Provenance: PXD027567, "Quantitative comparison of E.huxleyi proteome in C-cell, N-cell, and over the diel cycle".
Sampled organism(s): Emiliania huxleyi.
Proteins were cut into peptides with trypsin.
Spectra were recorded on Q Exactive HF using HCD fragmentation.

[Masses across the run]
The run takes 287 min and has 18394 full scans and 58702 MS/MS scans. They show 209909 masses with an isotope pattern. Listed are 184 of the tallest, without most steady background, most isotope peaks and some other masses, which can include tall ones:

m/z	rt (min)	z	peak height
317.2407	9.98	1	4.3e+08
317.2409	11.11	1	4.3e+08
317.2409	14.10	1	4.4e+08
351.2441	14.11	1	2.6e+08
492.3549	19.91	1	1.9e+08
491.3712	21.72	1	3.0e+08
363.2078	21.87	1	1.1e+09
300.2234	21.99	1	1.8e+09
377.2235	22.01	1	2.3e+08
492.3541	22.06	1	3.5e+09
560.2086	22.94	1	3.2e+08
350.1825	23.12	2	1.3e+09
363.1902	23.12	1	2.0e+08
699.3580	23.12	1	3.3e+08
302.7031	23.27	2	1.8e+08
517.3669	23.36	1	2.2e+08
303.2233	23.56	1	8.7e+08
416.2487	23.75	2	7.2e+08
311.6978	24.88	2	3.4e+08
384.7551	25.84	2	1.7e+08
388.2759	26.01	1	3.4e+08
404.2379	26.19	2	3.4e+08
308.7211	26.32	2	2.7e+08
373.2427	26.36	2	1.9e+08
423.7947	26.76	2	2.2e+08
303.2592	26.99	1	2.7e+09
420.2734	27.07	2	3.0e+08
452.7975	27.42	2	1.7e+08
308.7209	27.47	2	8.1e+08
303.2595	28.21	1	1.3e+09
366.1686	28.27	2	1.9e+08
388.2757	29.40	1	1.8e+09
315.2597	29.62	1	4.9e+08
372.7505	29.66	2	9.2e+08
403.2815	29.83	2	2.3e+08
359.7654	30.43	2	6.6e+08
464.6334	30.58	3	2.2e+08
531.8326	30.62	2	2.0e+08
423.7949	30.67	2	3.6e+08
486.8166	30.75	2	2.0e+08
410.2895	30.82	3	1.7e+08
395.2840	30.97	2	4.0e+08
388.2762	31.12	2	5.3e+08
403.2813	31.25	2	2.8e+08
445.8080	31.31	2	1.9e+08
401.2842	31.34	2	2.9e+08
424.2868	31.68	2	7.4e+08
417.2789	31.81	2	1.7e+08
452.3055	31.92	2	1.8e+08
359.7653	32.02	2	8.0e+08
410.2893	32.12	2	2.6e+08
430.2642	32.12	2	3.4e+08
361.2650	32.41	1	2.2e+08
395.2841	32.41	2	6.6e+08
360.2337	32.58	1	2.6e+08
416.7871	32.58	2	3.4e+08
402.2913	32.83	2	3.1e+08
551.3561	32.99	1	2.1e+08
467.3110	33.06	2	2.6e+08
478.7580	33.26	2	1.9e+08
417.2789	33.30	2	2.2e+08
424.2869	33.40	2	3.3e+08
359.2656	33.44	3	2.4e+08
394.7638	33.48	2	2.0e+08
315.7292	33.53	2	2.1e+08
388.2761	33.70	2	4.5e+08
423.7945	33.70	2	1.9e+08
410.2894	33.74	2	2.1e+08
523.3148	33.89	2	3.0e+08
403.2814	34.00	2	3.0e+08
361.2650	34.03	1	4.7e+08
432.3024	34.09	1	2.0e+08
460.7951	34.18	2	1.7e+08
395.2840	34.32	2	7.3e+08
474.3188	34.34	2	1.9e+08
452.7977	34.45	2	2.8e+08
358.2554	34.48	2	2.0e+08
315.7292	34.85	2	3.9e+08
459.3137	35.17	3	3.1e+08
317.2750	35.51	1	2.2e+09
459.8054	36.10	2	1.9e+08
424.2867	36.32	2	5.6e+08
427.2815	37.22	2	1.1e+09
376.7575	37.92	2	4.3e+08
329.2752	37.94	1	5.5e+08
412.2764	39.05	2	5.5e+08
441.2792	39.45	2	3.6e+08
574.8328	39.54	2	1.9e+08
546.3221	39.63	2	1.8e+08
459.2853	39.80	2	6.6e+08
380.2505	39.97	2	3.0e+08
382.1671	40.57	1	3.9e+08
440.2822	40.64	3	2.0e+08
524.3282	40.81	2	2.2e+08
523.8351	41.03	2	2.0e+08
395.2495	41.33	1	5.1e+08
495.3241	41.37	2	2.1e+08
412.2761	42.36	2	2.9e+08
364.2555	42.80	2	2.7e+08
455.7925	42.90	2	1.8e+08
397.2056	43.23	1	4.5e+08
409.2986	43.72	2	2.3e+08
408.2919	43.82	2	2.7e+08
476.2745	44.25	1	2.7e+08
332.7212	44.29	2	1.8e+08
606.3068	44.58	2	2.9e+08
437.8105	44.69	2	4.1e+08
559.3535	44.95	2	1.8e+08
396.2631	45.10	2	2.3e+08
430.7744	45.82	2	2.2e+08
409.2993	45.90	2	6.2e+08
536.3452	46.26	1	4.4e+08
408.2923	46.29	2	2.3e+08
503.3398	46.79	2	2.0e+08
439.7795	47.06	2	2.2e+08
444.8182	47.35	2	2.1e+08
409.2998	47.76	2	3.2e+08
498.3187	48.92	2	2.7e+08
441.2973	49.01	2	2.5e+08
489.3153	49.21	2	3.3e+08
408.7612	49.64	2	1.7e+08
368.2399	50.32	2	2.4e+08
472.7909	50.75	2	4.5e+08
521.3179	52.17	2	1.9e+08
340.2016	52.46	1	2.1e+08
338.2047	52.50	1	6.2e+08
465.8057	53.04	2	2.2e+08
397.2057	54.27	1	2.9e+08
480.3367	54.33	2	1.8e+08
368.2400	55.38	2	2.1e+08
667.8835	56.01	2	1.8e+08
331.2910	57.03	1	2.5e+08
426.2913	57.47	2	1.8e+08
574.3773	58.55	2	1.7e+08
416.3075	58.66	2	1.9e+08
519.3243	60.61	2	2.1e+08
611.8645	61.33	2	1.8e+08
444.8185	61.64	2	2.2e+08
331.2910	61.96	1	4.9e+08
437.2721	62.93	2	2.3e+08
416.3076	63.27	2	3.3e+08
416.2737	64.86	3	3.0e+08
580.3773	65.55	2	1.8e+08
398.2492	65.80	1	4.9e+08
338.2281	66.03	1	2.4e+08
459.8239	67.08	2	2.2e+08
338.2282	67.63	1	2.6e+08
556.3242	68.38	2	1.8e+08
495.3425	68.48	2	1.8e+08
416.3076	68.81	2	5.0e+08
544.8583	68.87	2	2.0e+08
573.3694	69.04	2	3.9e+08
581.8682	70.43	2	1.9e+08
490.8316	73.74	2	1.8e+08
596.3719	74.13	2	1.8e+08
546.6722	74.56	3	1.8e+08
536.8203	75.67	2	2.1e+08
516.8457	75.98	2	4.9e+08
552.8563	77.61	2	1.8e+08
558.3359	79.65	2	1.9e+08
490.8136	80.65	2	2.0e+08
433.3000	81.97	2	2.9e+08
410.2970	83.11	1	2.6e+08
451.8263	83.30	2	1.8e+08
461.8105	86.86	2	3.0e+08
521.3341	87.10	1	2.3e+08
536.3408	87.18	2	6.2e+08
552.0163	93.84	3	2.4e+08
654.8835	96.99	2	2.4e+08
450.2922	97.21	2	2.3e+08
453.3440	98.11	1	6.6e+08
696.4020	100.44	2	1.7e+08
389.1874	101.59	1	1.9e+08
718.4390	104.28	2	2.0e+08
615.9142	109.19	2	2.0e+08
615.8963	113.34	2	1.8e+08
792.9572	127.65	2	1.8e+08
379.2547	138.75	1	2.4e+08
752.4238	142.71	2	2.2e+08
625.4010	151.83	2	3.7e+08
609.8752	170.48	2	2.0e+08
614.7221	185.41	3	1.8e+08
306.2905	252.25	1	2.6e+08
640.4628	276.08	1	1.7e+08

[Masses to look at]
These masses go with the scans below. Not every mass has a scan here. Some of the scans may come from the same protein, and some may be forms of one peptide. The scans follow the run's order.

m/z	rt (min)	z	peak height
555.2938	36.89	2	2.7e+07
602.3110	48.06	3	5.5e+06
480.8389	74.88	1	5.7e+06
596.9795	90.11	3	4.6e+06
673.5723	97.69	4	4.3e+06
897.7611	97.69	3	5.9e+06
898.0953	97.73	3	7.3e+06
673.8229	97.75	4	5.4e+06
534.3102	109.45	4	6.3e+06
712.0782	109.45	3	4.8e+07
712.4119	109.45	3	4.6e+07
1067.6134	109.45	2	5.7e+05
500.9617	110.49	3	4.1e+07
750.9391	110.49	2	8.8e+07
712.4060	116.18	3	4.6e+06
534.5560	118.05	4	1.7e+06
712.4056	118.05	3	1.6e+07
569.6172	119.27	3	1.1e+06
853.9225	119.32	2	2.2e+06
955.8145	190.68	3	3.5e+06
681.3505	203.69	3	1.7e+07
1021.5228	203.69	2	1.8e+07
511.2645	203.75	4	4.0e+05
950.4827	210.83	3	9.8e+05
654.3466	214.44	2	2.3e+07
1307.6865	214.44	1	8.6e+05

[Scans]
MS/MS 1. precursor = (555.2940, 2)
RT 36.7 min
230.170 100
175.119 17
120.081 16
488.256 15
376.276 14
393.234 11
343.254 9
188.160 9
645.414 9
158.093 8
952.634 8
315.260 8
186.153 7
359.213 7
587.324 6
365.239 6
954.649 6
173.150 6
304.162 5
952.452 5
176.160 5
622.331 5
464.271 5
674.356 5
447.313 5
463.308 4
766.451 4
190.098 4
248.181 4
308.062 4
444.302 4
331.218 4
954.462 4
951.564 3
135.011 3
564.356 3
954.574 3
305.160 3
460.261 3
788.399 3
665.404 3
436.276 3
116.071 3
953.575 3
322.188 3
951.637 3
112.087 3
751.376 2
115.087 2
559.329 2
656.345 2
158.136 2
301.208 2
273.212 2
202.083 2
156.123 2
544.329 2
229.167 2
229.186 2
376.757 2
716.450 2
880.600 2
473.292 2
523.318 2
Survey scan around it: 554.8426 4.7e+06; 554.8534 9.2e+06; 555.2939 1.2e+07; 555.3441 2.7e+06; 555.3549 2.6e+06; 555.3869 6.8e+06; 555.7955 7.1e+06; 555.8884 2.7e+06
Annotated peaks: 112.087 = R-NH3 immonium | 120.081 = F immonium | 158.093 = y1-NH3 | 175.119 = y1 | 230.170 = tag ion | 305.160 = y2-NH3 | 322.188 = y2 | 331.218 = a1 | 359.213 = b1 | 460.261 = a2 | 488.256 = b2 | 559.329 = a3 | 587.324 = b3 | 622.331 = y5 | 656.345 = b4-H2O | 674.356 = b4 | 751.376 = y6 | 788.399 = b5
Top hit: [TMT6plex]-EEVSNFR (prob. 0.99)
Source protein: Transketolase (EMIHUDRAFT_437959, R1DMT8)

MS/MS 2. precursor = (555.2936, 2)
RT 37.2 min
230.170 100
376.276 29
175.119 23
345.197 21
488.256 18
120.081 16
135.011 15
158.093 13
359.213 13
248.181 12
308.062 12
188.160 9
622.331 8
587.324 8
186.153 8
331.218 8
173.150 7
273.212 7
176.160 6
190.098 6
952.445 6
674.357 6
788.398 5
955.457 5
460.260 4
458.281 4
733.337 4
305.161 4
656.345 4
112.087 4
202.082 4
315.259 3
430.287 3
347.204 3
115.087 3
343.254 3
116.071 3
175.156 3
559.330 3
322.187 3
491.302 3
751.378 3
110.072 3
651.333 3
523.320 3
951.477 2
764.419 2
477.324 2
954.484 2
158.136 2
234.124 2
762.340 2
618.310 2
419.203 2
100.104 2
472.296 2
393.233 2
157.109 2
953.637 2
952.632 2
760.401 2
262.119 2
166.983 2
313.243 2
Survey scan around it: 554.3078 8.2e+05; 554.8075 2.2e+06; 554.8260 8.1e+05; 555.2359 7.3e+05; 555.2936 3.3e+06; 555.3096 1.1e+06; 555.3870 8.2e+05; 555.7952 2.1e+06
The same precursor as scan 1. The peaks in common include scan 1's b2, b3, b4, b5, y1, y2, y5 and y6.
Annotated peaks: 112.087 = R-NH3 immonium | 120.081 = F immonium | 157.109 = y1-H2O | 158.093 = y1-NH3 | 175.119 = y1 | 230.170 = tag ion | 305.161 = y2-NH3 | 322.187 = y2 | 331.218 = a1 | 359.213 = b1 | 419.203 = y3-NH3 | 460.260 = a2 | 488.256 = b2 | 559.330 = a3 | 587.324 = b3 | 622.331 = y5 | 656.345 = b4-H2O | 674.357 = b4 | 751.378 = y6 | 760.401 = a5 | 788.398 = b5
Top hit: [TMT6plex]-EEVSNFR (prob. 0.99)
Source protein: Transketolase (EMIHUDRAFT_437959, R1DMT8)

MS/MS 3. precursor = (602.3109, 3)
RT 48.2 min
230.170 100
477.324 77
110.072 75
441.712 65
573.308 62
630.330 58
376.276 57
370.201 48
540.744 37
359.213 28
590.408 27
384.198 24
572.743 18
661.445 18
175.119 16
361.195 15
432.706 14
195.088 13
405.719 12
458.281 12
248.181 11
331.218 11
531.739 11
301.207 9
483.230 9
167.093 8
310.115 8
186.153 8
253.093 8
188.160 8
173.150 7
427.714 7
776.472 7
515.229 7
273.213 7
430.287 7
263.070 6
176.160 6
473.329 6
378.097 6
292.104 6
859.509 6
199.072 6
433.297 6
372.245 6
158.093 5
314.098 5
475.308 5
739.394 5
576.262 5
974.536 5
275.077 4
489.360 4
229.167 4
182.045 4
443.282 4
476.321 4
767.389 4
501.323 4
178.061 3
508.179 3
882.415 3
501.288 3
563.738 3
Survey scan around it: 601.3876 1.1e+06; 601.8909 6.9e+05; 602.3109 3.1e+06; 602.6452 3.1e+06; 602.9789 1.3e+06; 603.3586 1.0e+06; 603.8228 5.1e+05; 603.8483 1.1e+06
Annotated peaks: 110.072 = H immonium | 167.093 = int(GH-CO) | 195.088 = int(GH) | 230.170 = tag ion | 253.093 = int(HD) | 263.070 = int(DM[Oxidation]) | 310.115 = int(DGH) | 331.218 = a1 | 359.213 = b1 | 376.276 = y1 | 378.097 = int(DM[Oxidation]D) | 384.198 = b5²⁺ | 430.287 = a2 | 432.706 = b6-H2O²⁺ | 441.712 = b6²⁺ | 458.281 = b2 | 477.324 = y2 | 515.229 = b7²⁺ | 563.738 = b8-H2O²⁺ | 572.743 = b8²⁺ | 573.308 = b3 | 590.408 = y3 | 630.330 = b4 | 661.445 = y4 | 739.394 = a5 | 767.389 = b5 | 776.472 = y5 | 859.509 = y6-CH4SO | 882.415 = b6 | 974.536 = y7-CH4SO
Top hit: [TMT6plex]-EVDGHDM[Oxidation]DAITK[TMT6plex] (prob. 0.99)
Source protein: Transketolase (EMIHUDRAFT_437959, R1DMT8)

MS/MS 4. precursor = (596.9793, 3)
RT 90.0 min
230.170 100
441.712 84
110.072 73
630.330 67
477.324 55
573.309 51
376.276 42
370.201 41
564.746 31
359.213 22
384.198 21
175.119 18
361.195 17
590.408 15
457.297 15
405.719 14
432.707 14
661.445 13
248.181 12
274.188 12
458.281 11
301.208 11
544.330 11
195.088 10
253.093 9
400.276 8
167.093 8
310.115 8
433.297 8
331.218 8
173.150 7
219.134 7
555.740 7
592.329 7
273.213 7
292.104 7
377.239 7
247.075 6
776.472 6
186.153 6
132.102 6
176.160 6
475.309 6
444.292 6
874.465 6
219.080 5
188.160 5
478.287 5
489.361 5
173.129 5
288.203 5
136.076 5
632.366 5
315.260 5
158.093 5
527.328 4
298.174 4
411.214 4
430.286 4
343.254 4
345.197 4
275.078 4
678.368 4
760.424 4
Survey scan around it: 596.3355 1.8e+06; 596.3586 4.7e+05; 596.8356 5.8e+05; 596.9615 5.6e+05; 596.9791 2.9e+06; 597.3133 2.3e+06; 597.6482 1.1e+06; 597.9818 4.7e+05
Against scan 3, this peptide measures about 15.99 Da lighter. The peaks in common include scan 3's b4, b5²⁺, b6²⁺, y1, y2, y3, y4 and y5. Moved by the same mass, divided by the ion's charge: that scan's b8²⁺ to 564.746.
Annotated peaks: 110.072 = H immonium | 167.093 = int(GH-CO) | 195.088 = int(GH) | 219.080 = int(DM-CO) | 230.170 = tag ion | 247.075 = int(DM) | 253.093 = int(HD) | 310.115 = int(DGH) | 331.218 = a1 | 359.213 = b1 | 376.276 = y1 | 384.198 = b5²⁺ | 430.286 = a2 | 432.707 = b6-H2O²⁺ | 441.712 = b6²⁺ | 458.281 = b2 | 477.324 = y2 | 555.740 = b8-H2O²⁺ | 564.746 = b8²⁺ | 573.309 = b3 | 590.408 = y3 | 630.330 = b4 | 661.445 = y4 | 776.472 = y5
Top hit: [TMT6plex]-EVDGHDMDAITK[TMT6plex] (prob. 0.99)
Source protein: Transketolase (EMIHUDRAFT_437959, R1DMT8)

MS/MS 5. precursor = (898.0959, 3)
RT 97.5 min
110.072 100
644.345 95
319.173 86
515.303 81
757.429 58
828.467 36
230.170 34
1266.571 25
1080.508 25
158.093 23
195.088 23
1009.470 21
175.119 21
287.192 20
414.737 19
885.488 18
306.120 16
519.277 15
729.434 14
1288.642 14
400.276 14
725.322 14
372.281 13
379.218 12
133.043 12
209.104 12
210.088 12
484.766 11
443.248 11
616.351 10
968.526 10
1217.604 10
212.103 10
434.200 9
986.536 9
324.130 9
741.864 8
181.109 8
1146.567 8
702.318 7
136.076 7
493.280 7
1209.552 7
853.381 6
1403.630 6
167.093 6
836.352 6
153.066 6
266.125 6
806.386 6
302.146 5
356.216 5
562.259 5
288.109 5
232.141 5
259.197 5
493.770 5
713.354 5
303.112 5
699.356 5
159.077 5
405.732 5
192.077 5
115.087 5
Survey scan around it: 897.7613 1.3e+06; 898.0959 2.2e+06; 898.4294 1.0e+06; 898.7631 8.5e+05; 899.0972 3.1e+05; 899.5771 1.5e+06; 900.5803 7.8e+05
Annotated peaks: 110.072 = H immonium | 133.043 = C(cam) immonium | 136.076 = Y immonium | 158.093 = y1-NH3 | 159.077 = int(GT) | 167.093 = int(HG-CO) | 175.119 = y1 | 181.109 = int(AH-CO) | 195.088 = int(HG) | 209.104 = int(AH) | 230.170 = tag ion | 232.141 = y2 | 259.197 = a1 | 266.125 = int(AHG) | 287.192 = b1 | 302.146 = y3-NH3 | 303.112 = int(C[Carbamidomethyl]AA) | 306.120 = int(HGE-H2O) | 319.173 = y3 | 324.130 = int(HGE) | 372.281 = a2 | 400.276 = b2 | 434.200 = y4 | 515.303 = b3 | 562.259 = y5 | 616.351 = a4 | 644.345 = b4 | 702.318 = y13²⁺ | 713.354 = b12²⁺ | 725.322 = y6 | 729.434 = a5 | 741.864 = b13²⁺ | 757.429 = b5 | 806.386 = b14²⁺ | 828.467 = b6 | 836.352 = y7-NH3 | 853.381 = y7 | 885.488 = b7 | 968.526 = b8-H2O | 986.536 = b8 | 1009.470 = y9 | 1080.508 = y10 | 1146.567 = b9 | 1209.552 = y11 | 1217.604 = b10 | 1266.571 = y12 | 1288.642 = b11 | 1403.630 = y13
Top hit: [TMT6plex]-GIDEIAGTC[Carbamidomethyl]AAHGEAGVQYQDSGR at M+1 (prob. 0.99)
Source protein: Transketolase (EMIHUDRAFT_437959, R1DMT8)

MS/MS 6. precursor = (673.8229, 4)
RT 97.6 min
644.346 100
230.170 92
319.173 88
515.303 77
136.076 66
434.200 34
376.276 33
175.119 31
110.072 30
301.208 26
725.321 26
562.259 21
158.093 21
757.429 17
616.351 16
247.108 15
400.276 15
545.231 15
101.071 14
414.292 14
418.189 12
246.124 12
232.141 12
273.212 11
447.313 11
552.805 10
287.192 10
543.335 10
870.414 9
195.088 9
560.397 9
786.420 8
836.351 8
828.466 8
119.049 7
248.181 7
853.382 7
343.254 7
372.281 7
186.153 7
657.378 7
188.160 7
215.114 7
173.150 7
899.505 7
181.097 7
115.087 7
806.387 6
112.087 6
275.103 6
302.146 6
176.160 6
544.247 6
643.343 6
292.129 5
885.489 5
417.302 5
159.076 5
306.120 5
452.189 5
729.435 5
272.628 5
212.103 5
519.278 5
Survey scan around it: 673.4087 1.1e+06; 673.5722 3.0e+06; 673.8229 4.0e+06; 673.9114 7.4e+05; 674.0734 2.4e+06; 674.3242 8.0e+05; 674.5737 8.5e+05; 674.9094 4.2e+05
Annotated peaks: 101.071 = Q immonium | 110.072 = H immonium | 112.087 = R-NH3 immonium | 136.076 = Y immonium | 158.093 = y1-NH3 | 159.076 = int(GT) | 175.119 = y1 | 195.088 = int(HG) | 215.114 = y2-NH3 | 230.170 = tag ion | 232.141 = y2 | 272.628 = y5-H2O²⁺ | 287.192 = b1 | 292.129 = int(QY) | 302.146 = y3-NH3 | 319.173 = y3 | 372.281 = a2 | 400.276 = b2 | 418.189 = y7-H2O²⁺ | 434.200 = y4 | 515.303 = b3 | 544.247 = y5-H2O | 545.231 = y5-NH3 | 562.259 = y5 | 616.351 = a4 | 644.346 = b4 | 725.321 = y6 | 729.435 = a5 | 757.429 = b5 | 806.387 = b14²⁺ | 828.466 = b6 | 836.351 = y7-NH3 | 853.382 = y7 | 870.414 = b16²⁺ | 885.489 = b7
Top hit: [TMT6plex]-GIDEIAGTC[Carbamidomethyl]AAHGEAGVQYQDSGR at M+1 (prob. 0.99)
Source protein: Transketolase (EMIHUDRAFT_437959, R1DMT8)

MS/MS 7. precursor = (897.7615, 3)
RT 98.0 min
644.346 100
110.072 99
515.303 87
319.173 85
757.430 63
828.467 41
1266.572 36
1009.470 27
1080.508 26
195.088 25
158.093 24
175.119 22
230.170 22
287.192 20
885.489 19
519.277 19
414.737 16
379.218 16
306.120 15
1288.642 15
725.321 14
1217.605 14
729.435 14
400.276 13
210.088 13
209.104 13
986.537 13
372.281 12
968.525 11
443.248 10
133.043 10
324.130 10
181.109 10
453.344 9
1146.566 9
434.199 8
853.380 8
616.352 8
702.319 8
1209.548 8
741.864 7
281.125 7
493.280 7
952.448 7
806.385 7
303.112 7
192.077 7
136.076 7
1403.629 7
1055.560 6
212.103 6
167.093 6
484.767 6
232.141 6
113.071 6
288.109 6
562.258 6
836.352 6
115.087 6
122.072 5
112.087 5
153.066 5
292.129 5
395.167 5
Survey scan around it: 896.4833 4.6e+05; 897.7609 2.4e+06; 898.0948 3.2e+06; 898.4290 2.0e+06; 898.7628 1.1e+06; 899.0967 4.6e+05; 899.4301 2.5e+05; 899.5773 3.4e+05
Annotated peaks: 110.072 = H immonium | 112.087 = R-NH3 immonium | 133.043 = C(cam) immonium | 136.076 = Y immonium | 158.093 = y1-NH3 | 167.093 = int(HG-CO) | 175.119 = y1 | 181.109 = int(AH-CO) | 195.088 = int(HG) | 209.104 = int(AH) | 230.170 = tag ion | 232.141 = y2 | 287.192 = b1 | 292.129 = int(QY) | 303.112 = int(C[Carbamidomethyl]AA) | 306.120 = int(HGE-H2O) | 319.173 = y3 | 324.130 = int(HGE) | 372.281 = a2 | 395.167 = int(AHGE) | 400.276 = b2 | 434.199 = y4 | 515.303 = b3 | 562.258 = y5 | 616.352 = a4 | 644.346 = b4 | 702.319 = y13²⁺ | 725.321 = y6 | 729.435 = a5 | 741.864 = b13²⁺ | 757.430 = b5 | 806.385 = b14²⁺ | 828.467 = b6 | 836.352 = y7-NH3 | 853.380 = y7 | 885.489 = b7 | 952.448 = y8 | 968.525 = b8-H2O | 986.537 = b8 | 1009.470 = y9 | 1080.508 = y10 | 1146.566 = b9 | 1209.548 = y11 | 1217.605 = b10 | 1266.572 = y12 | 1288.642 = b11 | 1403.629 = y13
Top hit: [TMT6plex]-GIDEIAGTC[Carbamidomethyl]AAHGEAGVQYQDSGR (prob. 0.99)
Source protein: Transketolase (EMIHUDRAFT_437959, R1DMT8)

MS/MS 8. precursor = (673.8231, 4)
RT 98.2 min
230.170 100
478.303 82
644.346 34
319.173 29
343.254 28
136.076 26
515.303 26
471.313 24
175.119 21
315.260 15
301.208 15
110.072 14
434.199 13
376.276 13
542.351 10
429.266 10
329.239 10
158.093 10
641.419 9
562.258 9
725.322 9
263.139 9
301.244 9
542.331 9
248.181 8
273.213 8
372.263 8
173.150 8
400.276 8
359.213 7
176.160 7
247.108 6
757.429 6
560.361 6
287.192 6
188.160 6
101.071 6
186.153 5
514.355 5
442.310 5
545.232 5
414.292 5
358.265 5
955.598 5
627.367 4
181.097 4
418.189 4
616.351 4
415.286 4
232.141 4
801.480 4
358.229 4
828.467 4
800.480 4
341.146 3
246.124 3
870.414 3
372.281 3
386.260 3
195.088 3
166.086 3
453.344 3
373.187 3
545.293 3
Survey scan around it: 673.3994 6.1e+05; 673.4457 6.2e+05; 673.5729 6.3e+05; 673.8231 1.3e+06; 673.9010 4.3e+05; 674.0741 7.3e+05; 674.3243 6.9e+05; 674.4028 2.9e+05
Annotated peaks: 101.071 = Q immonium | 110.072 = H immonium | 136.076 = Y immonium | 158.093 = y1-NH3 | 175.119 = y1 | 230.170 = tag ion | 232.141 = y2 | 287.192 = b1 | 319.173 = y3 | 372.281 = a2 | 400.276 = b2 | 418.189 = y7-H2O²⁺ | 434.199 = y4 | 515.303 = b3 | 545.232 = y5-NH3 | 562.258 = y5 | 616.351 = a4 | 644.346 = b4 | 725.322 = y6 | 757.429 = b5 | 828.467 = b6 | 870.414 = b16²⁺
Top hit: [TMT6plex]-GIDEIAGTC[Carbamidomethyl]AAHGEAGVQYQDSGR at M+1 (prob. 0.99)
Source protein: Transketolase (EMIHUDRAFT_437959, R1DMT8)

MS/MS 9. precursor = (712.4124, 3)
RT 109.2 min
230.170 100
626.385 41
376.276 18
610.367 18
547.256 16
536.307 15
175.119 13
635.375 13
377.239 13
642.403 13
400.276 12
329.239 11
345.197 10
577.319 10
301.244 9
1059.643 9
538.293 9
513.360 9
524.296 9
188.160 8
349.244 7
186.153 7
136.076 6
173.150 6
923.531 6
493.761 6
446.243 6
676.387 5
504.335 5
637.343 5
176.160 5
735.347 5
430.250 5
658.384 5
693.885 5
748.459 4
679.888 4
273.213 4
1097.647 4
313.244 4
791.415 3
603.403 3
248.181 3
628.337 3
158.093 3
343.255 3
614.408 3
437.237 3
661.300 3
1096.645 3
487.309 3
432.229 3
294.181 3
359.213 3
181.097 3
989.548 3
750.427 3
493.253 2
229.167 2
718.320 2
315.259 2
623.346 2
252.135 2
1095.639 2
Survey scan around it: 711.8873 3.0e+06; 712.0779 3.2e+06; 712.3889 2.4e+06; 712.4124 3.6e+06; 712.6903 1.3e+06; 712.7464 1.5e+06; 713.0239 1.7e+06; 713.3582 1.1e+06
Annotated peaks: 230.170 = tag ion | 345.197 = b1 | 376.276 = y1 | 432.229 = b2 | 536.307 = y2 | 538.293 = b6²⁺ | 547.256 = b3 | 626.385 = int(NGK[TMT6plex]P) | 628.337 = b8-H2O²⁺ | 635.375 = y3 | 637.343 = b8²⁺ | 661.300 = b4 | 693.885 = b9²⁺ | 718.320 = b5 | 748.459 = y4 | 750.427 = b10²⁺ | 1059.643 = y7
Top hit: [TMT6plex]-DSDNGK[TMT6plex]PTLIVC[Carbamidomethyl]K[TMT6plex] at M+1 (prob. 0.99)
Source protein: Transketolase (EMIHUDRAFT_437959, R1DMT8)

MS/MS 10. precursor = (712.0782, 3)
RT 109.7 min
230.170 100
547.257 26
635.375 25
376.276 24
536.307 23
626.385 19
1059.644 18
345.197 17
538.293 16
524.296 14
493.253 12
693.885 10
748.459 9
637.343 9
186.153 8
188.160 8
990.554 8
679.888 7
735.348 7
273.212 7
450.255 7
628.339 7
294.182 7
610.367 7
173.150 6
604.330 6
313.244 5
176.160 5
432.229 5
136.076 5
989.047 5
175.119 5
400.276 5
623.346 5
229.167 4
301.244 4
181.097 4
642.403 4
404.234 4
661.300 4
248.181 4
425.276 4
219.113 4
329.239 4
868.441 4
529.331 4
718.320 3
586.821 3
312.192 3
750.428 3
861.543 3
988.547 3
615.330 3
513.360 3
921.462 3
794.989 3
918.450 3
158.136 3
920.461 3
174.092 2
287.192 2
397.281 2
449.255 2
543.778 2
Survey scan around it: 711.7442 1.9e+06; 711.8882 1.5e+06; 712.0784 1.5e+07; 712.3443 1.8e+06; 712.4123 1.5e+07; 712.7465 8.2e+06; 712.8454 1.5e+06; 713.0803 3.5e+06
Annotated peaks: 230.170 = tag ion | 294.182 = int(PTL-H2O) | 312.192 = int(PTL) | 345.197 = b1 | 376.276 = y1 | 404.234 = a2 | 425.276 = int(PTLI) | 432.229 = b2 | 529.331 = int(NGK[TMT6plex]) | 536.307 = y2 | 538.293 = b6²⁺ | 547.257 = b3 | 586.821 = b7²⁺ | 626.385 = int(NGK[TMT6plex]P) | 628.339 = b8-H2O²⁺ | 635.375 = y3 | 637.343 = b8²⁺ | 661.300 = b4 | 693.885 = b9²⁺ | 718.320 = b5 | 748.459 = y4 | 750.428 = b10²⁺ | 861.543 = y5 | 1059.644 = y7
Top hit: [TMT6plex]-DSDNGK[TMT6plex]PTLIVC[Carbamidomethyl]K[TMT6plex] (prob. 0.99)
Source protein: Transketolase (EMIHUDRAFT_437959, R1DMT8)

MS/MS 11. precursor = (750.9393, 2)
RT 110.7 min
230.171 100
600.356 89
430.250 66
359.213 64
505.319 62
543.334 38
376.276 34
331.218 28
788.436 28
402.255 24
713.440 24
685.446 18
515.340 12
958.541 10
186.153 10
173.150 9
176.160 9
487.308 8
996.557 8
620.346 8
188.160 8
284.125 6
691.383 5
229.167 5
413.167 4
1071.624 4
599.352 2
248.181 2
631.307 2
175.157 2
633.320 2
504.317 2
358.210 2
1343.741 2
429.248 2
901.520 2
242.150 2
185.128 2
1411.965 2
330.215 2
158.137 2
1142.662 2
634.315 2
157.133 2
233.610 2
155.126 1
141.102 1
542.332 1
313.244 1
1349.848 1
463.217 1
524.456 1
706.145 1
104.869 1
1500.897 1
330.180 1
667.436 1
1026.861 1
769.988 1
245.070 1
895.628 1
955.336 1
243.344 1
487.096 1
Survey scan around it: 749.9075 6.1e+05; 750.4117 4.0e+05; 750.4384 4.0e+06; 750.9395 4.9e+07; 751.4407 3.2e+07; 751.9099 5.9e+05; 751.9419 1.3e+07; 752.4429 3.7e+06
Annotated peaks: 157.133 = int(AL-CO) | 185.128 = int(AL) | 230.171 = tag ion | 242.150 = int(ALG) | 284.125 = int(PAD) | 331.218 = a1 | 359.213 = b1 | 376.276 = y1 | 402.255 = a2 | 413.167 = int(PADE) | 430.250 = b2 | 487.308 = y2-H2O | 505.319 = y2 | 515.340 = a3 | 543.334 = b3 | 600.356 = b4 | 620.346 = y3 | 685.446 = a5 | 691.383 = y4 | 713.440 = b5 | 788.436 = y5 | 901.520 = y6 | 958.541 = y7 | 996.557 = b8 | 1071.624 = y8 | 1142.662 = y9
Top hit: [TMT6plex]-EALGLPADEK[TMT6plex] (prob. 0.99)
Source protein: Transketolase (EMIHUDRAFT_437959, R1DMT8)

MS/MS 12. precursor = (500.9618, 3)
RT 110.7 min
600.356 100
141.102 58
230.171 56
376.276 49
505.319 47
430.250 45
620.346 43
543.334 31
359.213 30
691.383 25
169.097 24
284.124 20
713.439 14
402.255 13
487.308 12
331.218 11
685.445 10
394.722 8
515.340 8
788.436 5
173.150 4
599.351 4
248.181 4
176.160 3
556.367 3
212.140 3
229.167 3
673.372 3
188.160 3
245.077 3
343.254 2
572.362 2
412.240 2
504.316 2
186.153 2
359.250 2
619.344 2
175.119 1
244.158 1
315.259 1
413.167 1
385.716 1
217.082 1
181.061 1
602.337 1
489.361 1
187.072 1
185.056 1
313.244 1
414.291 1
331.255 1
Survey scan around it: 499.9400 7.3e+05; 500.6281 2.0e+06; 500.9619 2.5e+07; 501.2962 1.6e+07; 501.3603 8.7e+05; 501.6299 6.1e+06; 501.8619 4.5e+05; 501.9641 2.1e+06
Same neutral mass as scan 11, at another charge and at about the same time. Shared peaks include that scan's b3, b4, b5, y1, y2, y3, y4 and y5.
Annotated peaks: 141.102 = int(PA-CO) | 169.097 = int(PA) | 187.072 = int(AD) | 217.082 = int(DE-CO) | 230.171 = tag ion | 244.158 = y2-H2O²⁺ | 245.077 = int(DE) | 284.124 = int(PAD) | 331.218 = a1 | 359.213 = b1 | 359.250 = y1-NH3 | 376.276 = y1 | 385.716 = y5-H2O²⁺ | 394.722 = y5²⁺ | 402.255 = a2 | 412.240 = b2-H2O | 413.167 = int(PADE) | 430.250 = b2 | 487.308 = y2-H2O | 505.319 = y2 | 515.340 = a3 | 543.334 = b3 | 572.362 = a4 | 600.356 = b4 | 602.337 = y3-H2O | 620.346 = y3 | 673.372 = y4-H2O | 685.445 = a5 | 691.383 = y4 | 713.439 = b5 | 788.436 = y5
Top hit: [TMT6plex]-EALGLPADEK[TMT6plex] (prob. 0.99)
Source protein: Transketolase (EMIHUDRAFT_437959, R1DMT8)

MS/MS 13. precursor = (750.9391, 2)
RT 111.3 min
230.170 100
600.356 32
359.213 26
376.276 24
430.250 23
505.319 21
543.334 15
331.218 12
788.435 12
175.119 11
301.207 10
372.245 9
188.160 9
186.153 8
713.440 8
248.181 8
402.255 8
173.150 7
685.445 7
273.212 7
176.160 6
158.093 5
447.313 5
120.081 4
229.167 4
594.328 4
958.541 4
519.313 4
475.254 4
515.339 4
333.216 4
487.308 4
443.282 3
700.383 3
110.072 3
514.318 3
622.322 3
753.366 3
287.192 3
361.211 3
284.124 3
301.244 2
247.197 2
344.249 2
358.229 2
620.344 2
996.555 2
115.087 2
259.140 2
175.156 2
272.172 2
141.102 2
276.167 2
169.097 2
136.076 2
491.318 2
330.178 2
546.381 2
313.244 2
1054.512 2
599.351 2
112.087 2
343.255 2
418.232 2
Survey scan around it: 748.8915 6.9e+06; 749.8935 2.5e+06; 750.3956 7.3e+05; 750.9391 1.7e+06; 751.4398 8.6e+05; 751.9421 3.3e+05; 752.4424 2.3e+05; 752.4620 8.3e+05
Same neutral mass as scan 12, in a different charge state. Shared peaks include scan 12's b2, b3, b4, b5, y1, y2, y3 and y5.
Annotated peaks: 141.102 = int(PA-CO) | 169.097 = int(PA) | 230.170 = tag ion | 284.124 = int(PAD) | 331.218 = a1 | 359.213 = b1 | 376.276 = y1 | 402.255 = a2 | 430.250 = b2 | 487.308 = y2-H2O | 505.319 = y2 | 515.339 = a3 | 543.334 = b3 | 600.356 = b4 | 620.344 = y3 | 685.445 = a5 | 713.440 = b5 | 788.435 = y5 | 958.541 = y7 | 996.555 = b8
Top hit: [TMT6plex]-EALGLPADEK[TMT6plex] (prob. 0.99)
Source protein: Transketolase (EMIHUDRAFT_437959, R1DMT8)

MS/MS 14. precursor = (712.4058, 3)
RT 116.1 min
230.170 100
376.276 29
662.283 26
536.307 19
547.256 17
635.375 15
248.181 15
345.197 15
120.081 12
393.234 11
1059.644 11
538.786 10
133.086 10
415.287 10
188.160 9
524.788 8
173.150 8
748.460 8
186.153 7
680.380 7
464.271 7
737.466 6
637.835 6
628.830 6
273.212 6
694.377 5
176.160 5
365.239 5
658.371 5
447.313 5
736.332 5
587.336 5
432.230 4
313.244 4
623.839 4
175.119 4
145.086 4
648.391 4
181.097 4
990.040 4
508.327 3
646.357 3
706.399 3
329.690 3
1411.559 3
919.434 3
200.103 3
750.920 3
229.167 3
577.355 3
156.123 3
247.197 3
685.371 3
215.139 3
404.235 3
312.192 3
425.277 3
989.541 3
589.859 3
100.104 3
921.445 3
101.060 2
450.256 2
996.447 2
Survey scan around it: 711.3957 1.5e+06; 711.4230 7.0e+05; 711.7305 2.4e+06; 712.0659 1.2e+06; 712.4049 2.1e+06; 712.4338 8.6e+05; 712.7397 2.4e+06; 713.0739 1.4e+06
Against scan 10, the neutral mass is about 0.98 Da heavier. Shared peaks include scan 10's b1, b2, b3, y1, y2, y3, y4 and y7. Moved by the same mass, divided by the ion's charge: scan 10's b4 to 662.283, b6²⁺ to 538.786, b8²⁺ to 637.835, b9²⁺ to 694.377, b10²⁺ to 750.920.
Annotated peaks: 230.170 = tag ion | 312.192 = int(PTL) | 345.197 = b1 | 376.276 = y1 | 404.235 = a2 | 425.277 = int(PTLI) | 432.230 = b2 | 536.307 = y2 | 538.786 = b6²⁺ | 547.256 = b3 | 628.830 = b8-H2O²⁺ | 635.375 = y3 | 637.835 = b8²⁺ | 662.283 = b4 | 685.371 = b9-H2O²⁺ | 694.377 = b9²⁺ | 706.399 = precursor-H2O³⁺ | 737.466 = y9²⁺ | 748.460 = y4 | 750.920 = b10²⁺ | 1059.644 = y7
Top hit: [TMT6plex]-DSDN[Deamidated]GK[TMT6plex]PTLIVC[Carbamidomethyl]K[TMT6plex] (prob. 0.99)
Source protein: Transketolase (EMIHUDRAFT_437959, R1DMT8)

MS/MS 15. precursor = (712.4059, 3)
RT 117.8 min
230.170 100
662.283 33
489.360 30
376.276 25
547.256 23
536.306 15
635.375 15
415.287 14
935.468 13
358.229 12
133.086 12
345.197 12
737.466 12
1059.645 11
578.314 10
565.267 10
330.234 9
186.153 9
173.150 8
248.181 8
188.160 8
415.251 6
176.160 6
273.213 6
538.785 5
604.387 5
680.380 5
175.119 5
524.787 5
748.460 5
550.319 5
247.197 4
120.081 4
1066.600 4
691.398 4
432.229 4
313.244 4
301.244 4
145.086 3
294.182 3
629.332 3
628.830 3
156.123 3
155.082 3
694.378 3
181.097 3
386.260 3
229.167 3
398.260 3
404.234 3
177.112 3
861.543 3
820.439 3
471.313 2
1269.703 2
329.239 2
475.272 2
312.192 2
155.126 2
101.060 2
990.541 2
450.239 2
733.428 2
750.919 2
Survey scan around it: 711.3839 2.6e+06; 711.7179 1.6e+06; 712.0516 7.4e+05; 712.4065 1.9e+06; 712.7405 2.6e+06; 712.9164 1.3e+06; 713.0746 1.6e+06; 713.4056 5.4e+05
The same precursor as scan 14, but 2 min later. The peaks in common include scan 14's b9²⁺, b10²⁺, y1, y2, y3, y4, y7 and y9²⁺.
Annotated peaks: 230.170 = tag ion | 294.182 = int(PTL-H2O) | 312.192 = int(PTL) | 345.197 = b1 | 376.276 = y1 | 404.234 = a2 | 432.229 = b2 | 536.306 = y2 | 538.785 = b6²⁺ | 547.256 = b3 | 628.830 = b8-H2O²⁺ | 629.332 = b8-H2O²⁺ iso1 | 635.375 = y3 | 662.283 = b4 | 694.378 = b9²⁺ | 737.466 = y9²⁺ | 748.460 = y4 | 750.919 = b10²⁺ | 861.543 = y5 | 1059.645 = y7
Top hit: [TMT6plex]-DSDN[Deamidated]GK[TMT6plex]PTLIVC[Carbamidomethyl]K[TMT6plex] (prob. 0.99)
Source protein: Transketolase (EMIHUDRAFT_437959, R1DMT8)

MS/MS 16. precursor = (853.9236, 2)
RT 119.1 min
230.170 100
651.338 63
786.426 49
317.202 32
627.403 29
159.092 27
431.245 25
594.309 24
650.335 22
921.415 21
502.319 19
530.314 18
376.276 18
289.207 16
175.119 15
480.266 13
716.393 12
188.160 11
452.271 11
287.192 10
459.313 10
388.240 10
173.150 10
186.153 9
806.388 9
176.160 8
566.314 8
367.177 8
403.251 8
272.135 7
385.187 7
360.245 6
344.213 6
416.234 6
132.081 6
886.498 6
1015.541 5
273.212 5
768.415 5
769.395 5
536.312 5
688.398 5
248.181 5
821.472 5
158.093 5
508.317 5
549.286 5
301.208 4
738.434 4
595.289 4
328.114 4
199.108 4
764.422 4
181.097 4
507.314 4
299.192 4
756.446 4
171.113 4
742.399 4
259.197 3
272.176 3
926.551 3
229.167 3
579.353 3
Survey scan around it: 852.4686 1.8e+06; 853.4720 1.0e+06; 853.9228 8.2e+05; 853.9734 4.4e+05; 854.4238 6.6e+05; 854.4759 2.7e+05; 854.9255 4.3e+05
Annotated peaks: 158.093 = y1-NH3 | 159.092 = W immonium | 175.119 = y1 | 230.170 = tag ion | 272.135 = y2-NH3 | 289.207 = a1 | 317.202 = b1 | 328.114 = int(PDD) | 367.177 = int(PTW-H2O) | 385.187 = int(PTW) | 452.271 = a2 | 480.266 = b2 | 566.314 = a3 | 594.309 = b3 | 768.415 = y6-H2O | 769.395 = y6-NH3 | 786.426 = y6 | 806.388 = b5 | 921.415 = b6
Top hit: [TMT6plex]-SYNPDDPTWLNR (prob. 0.99)
Source protein: Transketolase (EMIHUDRAFT_437959, R1DMT8)

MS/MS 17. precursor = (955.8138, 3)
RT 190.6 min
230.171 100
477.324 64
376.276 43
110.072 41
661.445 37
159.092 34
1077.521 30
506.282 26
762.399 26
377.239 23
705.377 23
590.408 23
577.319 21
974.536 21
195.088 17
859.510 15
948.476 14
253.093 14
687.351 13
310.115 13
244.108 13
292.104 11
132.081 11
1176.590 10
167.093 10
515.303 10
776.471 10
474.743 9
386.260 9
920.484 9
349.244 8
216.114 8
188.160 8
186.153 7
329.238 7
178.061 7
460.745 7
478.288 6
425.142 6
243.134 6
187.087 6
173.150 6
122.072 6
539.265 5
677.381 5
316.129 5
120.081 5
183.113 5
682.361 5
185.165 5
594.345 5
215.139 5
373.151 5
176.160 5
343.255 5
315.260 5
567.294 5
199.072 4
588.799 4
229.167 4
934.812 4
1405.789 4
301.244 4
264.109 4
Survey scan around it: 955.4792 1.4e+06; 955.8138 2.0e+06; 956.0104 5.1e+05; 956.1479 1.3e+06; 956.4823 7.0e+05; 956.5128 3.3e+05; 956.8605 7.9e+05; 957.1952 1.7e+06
Annotated peaks: 110.072 = H immonium | 120.081 = F immonium | 159.092 = W immonium | 167.093 = int(GH-CO) | 195.088 = int(GH) | 215.139 = int(IT) | 216.114 = int(GW-CO) | 230.171 = tag ion | 243.134 = int(LE) | 244.108 = int(GW) | 253.093 = int(HD) | 310.115 = int(DGH) | 316.129 = int(WE) | 349.244 = a1 | 373.151 = int(GWE) | 376.276 = y1 | 377.239 = b1 | 425.142 = int(DGHD) | 477.324 = y2 | 478.288 = a2 | 506.282 = b2 | 577.319 = b3 | 590.408 = y3 | 661.445 = y4 | 677.381 = a4 | 705.377 = b4 | 762.399 = b5 | 776.471 = y5 | 859.510 = y6-CH4SO | 920.484 = a6 | 948.476 = b6 | 974.536 = y7-CH4SO | 1077.521 = b7 | 1176.590 = b8
Top hit: [TMT6plex]-FEAQGWEVLEVDGHDM[Oxidation]DAITK[TMT6plex] at M+1 (prob. 0.95)
Source protein: Transketolase (EMIHUDRAFT_437959, R1DMT8)

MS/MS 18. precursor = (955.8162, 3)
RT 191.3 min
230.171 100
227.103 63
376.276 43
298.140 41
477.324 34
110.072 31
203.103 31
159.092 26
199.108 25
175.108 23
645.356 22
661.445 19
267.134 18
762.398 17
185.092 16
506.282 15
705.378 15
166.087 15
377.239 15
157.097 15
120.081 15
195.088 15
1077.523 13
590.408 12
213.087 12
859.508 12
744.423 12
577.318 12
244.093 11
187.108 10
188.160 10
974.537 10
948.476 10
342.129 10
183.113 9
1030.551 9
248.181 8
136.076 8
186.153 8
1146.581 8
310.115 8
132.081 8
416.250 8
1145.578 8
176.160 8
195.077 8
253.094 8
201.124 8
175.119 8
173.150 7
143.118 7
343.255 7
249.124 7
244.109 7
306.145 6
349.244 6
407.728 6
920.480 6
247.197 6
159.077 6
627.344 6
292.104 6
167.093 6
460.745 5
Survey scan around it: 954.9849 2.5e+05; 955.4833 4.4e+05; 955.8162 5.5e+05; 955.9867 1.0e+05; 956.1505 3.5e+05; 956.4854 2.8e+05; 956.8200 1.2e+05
Annotated peaks: 110.072 = H immonium | 120.081 = F immonium | 159.092 = W immonium | 230.171 = tag ion | 310.115 = int(DGH) | 349.244 = a1 | 376.276 = y1 | 377.239 = b1 | 477.324 = y2 | 506.282 = b2 | 577.318 = b3 | 590.408 = y3 | 661.445 = y4 | 705.378 = b4 | 762.398 = b5 | 859.508 = y6-CH4SO | 920.480 = a6 | 948.476 = b6 | 974.537 = y7-CH4SO | 1077.523 = b7
Top hit: [TMT6plex]-FEAQGWEVLEVDGHDM[Oxidation]DAITK[TMT6plex] at M+1 (prob. 0.98)
Source protein: Transketolase (EMIHUDRAFT_437959, R1DMT8)

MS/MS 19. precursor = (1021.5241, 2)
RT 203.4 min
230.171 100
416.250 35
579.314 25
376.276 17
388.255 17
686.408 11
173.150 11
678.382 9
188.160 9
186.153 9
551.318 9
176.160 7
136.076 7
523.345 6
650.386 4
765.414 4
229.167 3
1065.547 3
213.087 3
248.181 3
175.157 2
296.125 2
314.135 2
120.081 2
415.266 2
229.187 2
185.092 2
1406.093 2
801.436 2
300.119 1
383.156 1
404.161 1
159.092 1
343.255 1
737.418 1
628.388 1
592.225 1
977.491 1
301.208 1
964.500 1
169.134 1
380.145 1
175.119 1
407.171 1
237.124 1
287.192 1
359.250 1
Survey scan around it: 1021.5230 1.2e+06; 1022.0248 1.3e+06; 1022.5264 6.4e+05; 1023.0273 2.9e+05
Annotated peaks: 120.081 = F immonium | 136.076 = Y immonium | 159.092 = W immonium | 185.092 = int(SP) | 213.087 = int(PD) | 230.171 = tag ion | 296.125 = int(PDT-H2O) | 300.119 = int(SPD) | 314.135 = int(PDT) | 359.250 = y1-NH3 | 376.276 = y1 | 380.145 = int(DTY) | 388.255 = a1 | 416.250 = b1 | 523.345 = y2 | 551.318 = a2 | 579.314 = b2 | 592.225 = int(PDTYD) | 650.386 = a3 | 678.382 = b3 | 686.408 = y3 | 737.418 = a4 | 765.414 = b4 | 801.436 = y4 | 964.500 = y5 | 977.491 = b6 | 1065.547 = y6
Top hit: [TMT6plex]-WYVSPDTYDYFK[TMT6plex] (prob. 0.99)
Source protein: Transketolase (EMIHUDRAFT_437959, R1DMT8)

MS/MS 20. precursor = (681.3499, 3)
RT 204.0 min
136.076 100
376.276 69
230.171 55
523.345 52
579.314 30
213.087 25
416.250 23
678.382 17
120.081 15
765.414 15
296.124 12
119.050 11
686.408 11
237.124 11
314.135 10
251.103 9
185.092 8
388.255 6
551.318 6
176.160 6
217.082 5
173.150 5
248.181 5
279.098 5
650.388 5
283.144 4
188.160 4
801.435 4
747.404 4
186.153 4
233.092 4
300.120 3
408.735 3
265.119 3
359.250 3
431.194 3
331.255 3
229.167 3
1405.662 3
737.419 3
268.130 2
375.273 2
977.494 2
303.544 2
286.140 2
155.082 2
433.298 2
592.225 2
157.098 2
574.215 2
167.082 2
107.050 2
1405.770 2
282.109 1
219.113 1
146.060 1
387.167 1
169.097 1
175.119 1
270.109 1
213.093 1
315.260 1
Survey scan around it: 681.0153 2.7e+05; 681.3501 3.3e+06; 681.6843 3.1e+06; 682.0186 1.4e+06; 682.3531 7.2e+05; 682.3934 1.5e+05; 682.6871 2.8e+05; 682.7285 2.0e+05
Same neutral mass as scan 19, at another charge. The peaks in common include scan 19's b2, b3, b4, b6, y1, y2, y3 and y4.
Annotated peaks: 120.081 = F immonium | 136.076 = Y immonium | 157.098 = int(SP-CO) | 167.082 = int(SP-H2O) | 185.092 = int(SP) | 213.087 = int(PD) | 217.082 = int(DT) | 230.171 = tag ion | 237.124 = int(TY-CO) | 251.103 = int(YD-CO) | 265.119 = int(TY) | 279.098 = int(YD) | 282.109 = int(SPD-H2O) | 296.124 = int(PDT-H2O) | 300.120 = int(SPD) | 314.135 = int(PDT) | 359.250 = y1-NH3 | 376.276 = y1 | 388.255 = a1 | 416.250 = b1 | 523.345 = y2 | 551.318 = a2 | 579.314 = b2 | 592.225 = int(PDTYD) | 650.388 = a3 | 678.382 = b3 | 686.408 = y3 | 737.419 = a4 | 747.404 = b4-H2O | 765.414 = b4 | 801.435 = y4 | 977.494 = b6
Top hit: [TMT6plex]-WYVSPDTYDYFK[TMT6plex] (prob. 0.99)
Source protein: Transketolase (EMIHUDRAFT_437959, R1DMT8)

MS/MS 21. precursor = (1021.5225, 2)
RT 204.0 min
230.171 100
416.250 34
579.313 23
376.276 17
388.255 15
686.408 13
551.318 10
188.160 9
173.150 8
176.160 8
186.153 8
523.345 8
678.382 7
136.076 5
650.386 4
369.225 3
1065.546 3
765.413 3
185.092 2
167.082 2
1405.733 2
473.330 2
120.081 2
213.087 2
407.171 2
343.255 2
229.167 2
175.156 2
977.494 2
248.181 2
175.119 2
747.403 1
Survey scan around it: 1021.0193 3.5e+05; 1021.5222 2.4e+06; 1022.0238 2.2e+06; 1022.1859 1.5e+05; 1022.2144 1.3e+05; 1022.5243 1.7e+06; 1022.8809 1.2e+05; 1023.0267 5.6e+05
Same neutral mass as scan 20, at another charge and at about the same time. Recurring here: scan 20's b1, b2, b3, b4, b6, y1, y2 and y3.
Annotated peaks: 120.081 = F immonium | 136.076 = Y immonium | 167.082 = int(SP-H2O) | 185.092 = int(SP) | 213.087 = int(PD) | 230.171 = tag ion | 376.276 = y1 | 388.255 = a1 | 416.250 = b1 | 523.345 = y2 | 551.318 = a2 | 579.313 = b2 | 650.386 = a3 | 678.382 = b3 | 686.408 = y3 | 747.403 = b4-H2O | 765.413 = b4 | 977.494 = b6 | 1065.546 = y6
Top hit: [TMT6plex]-WYVSPDTYDYFK[TMT6plex] (prob. 0.99)
Source protein: Transketolase (EMIHUDRAFT_437959, R1DMT8)

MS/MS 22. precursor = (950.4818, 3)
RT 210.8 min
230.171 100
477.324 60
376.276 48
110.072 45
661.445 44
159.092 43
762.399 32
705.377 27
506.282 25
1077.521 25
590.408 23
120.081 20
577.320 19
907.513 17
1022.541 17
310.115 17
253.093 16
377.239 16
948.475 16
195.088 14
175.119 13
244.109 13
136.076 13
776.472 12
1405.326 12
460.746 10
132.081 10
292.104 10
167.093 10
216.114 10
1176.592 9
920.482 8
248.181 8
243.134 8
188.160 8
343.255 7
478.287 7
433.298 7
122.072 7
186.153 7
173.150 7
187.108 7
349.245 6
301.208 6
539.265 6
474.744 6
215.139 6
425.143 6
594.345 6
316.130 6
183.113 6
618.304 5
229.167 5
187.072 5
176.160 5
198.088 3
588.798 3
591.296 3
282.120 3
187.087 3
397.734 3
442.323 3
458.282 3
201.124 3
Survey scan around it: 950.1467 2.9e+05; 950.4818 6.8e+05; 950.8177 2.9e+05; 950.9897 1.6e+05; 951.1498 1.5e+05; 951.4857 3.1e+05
Annotated peaks: 110.072 = H immonium | 120.081 = F immonium | 159.092 = W immonium | 167.093 = int(GH-CO) | 187.072 = int(DA) | 195.088 = int(GH) | 215.139 = int(IT) | 216.114 = int(GW-CO) | 230.171 = tag ion | 243.134 = int(LE) | 244.109 = int(GW) | 253.093 = int(HD) | 310.115 = int(DGH) | 316.130 = int(WE) | 349.245 = a1 | 376.276 = y1 | 377.239 = b1 | 425.143 = int(DGHD) | 477.324 = y2 | 478.287 = a2 | 506.282 = b2 | 577.320 = b3 | 590.408 = y3 | 661.445 = y4 | 705.377 = b4 | 762.399 = b5 | 776.472 = y5 | 907.513 = y6 | 920.482 = a6 | 948.475 = b6 | 1022.541 = y7 | 1077.521 = b7 | 1176.592 = b8
Top hit: [TMT6plex]-FEAQGWEVLEVDGHDMDAITK[TMT6plex] at M+1 (prob. 0.99)
Source protein: Transketolase (EMIHUDRAFT_437959, R1DMT8)

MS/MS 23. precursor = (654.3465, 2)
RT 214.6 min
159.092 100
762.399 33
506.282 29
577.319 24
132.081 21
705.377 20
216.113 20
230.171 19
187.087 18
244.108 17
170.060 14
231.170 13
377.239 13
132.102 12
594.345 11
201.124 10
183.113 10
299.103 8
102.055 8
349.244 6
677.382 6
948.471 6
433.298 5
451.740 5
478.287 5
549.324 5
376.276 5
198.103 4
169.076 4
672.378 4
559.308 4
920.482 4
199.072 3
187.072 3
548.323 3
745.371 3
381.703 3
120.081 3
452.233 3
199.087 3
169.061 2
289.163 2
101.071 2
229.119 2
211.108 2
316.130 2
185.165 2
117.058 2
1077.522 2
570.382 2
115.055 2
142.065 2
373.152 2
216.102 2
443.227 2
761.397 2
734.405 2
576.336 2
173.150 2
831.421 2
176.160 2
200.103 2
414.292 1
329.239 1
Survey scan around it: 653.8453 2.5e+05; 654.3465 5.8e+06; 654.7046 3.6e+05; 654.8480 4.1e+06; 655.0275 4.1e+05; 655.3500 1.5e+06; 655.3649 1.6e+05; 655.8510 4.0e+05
Annotated peaks: 101.071 = Q immonium | 102.055 = E immonium | 120.081 = F immonium | 132.102 = y1 | 159.092 = W immonium | 200.103 = int(AQ) | 201.124 = int(EV-CO) | 211.108 = int(EV-H2O) | 216.113 = int(GW-CO) | 229.119 = int(EV) | 230.171 = tag ion | 231.170 = y2 | 244.108 = int(GW) | 316.130 = int(WE) | 349.244 = a1 | 373.152 = int(GWE) | 377.239 = b1 | 478.287 = a2 | 506.282 = b2 | 549.324 = a3 | 559.308 = b3-H2O | 577.319 = b3 | 677.382 = a4 | 705.377 = b4 | 734.405 = a5 | 745.371 = b5-NH3 | 762.399 = b5 | 920.482 = a6 | 948.471 = b6 | 1077.522 = b7
Top hit: [TMT6plex]-FEAQGWEVL (prob. 0.99)
Source protein: Transketolase (EMIHUDRAFT_437959, R1DMT8)

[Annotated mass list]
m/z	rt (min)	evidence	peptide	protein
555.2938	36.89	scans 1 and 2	[TMT6plex]-EEVSNFR	Transketolase (R1DMT8)
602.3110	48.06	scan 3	[TMT6plex]-EVDGHDM[Oxidation]DAITK[TMT6plex]	Transketolase (R1DMT8)
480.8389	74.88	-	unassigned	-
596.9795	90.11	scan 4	[TMT6plex]-EVDGHDMDAITK[TMT6plex]	Transketolase (R1DMT8)
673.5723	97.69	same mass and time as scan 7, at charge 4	[TMT6plex]-GIDEIAGTC[Carbamidomethyl]AAHGEAGVQYQDSGR	Transketolase (R1DMT8)
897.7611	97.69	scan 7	[TMT6plex]-GIDEIAGTC[Carbamidomethyl]AAHGEAGVQYQDSGR	Transketolase (R1DMT8)
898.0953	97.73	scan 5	[TMT6plex]-GIDEIAGTC[Carbamidomethyl]AAHGEAGVQYQDSGR at M+1	Transketolase (R1DMT8)
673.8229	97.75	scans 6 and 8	[TMT6plex]-GIDEIAGTC[Carbamidomethyl]AAHGEAGVQYQDSGR at M+1	Transketolase (R1DMT8)
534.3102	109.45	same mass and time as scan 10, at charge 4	[TMT6plex]-DSDNGK[TMT6plex]PTLIVC[Carbamidomethyl]K[TMT6plex]	Transketolase (R1DMT8)
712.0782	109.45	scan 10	[TMT6plex]-DSDNGK[TMT6plex]PTLIVC[Carbamidomethyl]K[TMT6plex]	Transketolase (R1DMT8)
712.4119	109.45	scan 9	[TMT6plex]-DSDNGK[TMT6plex]PTLIVC[Carbamidomethyl]K[TMT6plex] at M+1	Transketolase (R1DMT8)
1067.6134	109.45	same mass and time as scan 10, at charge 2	[TMT6plex]-DSDNGK[TMT6plex]PTLIVC[Carbamidomethyl]K[TMT6plex]	Transketolase (R1DMT8)
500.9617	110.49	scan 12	[TMT6plex]-EALGLPADEK[TMT6plex]	Transketolase (R1DMT8)
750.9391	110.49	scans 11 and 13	[TMT6plex]-EALGLPADEK[TMT6plex]	Transketolase (R1DMT8)
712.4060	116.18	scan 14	[TMT6plex]-DSDN[Deamidated]GK[TMT6plex]PTLIVC[Carbamidomethyl]K[TMT6plex]	Transketolase (R1DMT8)
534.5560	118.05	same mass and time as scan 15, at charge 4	[TMT6plex]-DSDN[Deamidated]GK[TMT6plex]PTLIVC[Carbamidomethyl]K[TMT6plex]	Transketolase (R1DMT8)
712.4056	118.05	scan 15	[TMT6plex]-DSDN[Deamidated]GK[TMT6plex]PTLIVC[Carbamidomethyl]K[TMT6plex]	Transketolase (R1DMT8)
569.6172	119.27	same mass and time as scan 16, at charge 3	[TMT6plex]-SYNPDDPTWLNR	Transketolase (R1DMT8)
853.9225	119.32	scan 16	[TMT6plex]-SYNPDDPTWLNR	Transketolase (R1DMT8)
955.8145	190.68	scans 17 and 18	[TMT6plex]-FEAQGWEVLEVDGHDM[Oxidation]DAITK[TMT6plex] at M+1	Transketolase (R1DMT8)
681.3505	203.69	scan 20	[TMT6plex]-WYVSPDTYDYFK[TMT6plex]	Transketolase (R1DMT8)
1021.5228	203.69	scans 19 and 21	[TMT6plex]-WYVSPDTYDYFK[TMT6plex]	Transketolase (R1DMT8)
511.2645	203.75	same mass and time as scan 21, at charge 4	[TMT6plex]-WYVSPDTYDYFK[TMT6plex]	Transketolase (R1DMT8)
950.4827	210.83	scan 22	[TMT6plex]-FEAQGWEVLEVDGHDMDAITK[TMT6plex] at M+1	Transketolase (R1DMT8)
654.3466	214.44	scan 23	[TMT6plex]-FEAQGWEVL	Transketolase (R1DMT8)
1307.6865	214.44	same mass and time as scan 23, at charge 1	[TMT6plex]-FEAQGWEVL	Transketolase (R1DMT8)

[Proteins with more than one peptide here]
- Scans 1, 2, 3, 4, 5, 6, 7, 8, 9, 10, 11, 12, 13, 14, 15, 16, 17, 18, 19, 20, 21, 22 and 23: 9 peptides of Transketolase (EMIHUDRAFT_437959, R1DMT8). These scans cover residues 84-95, 123-129, 247-267, 274-286 and 292-337 of its 694 residues.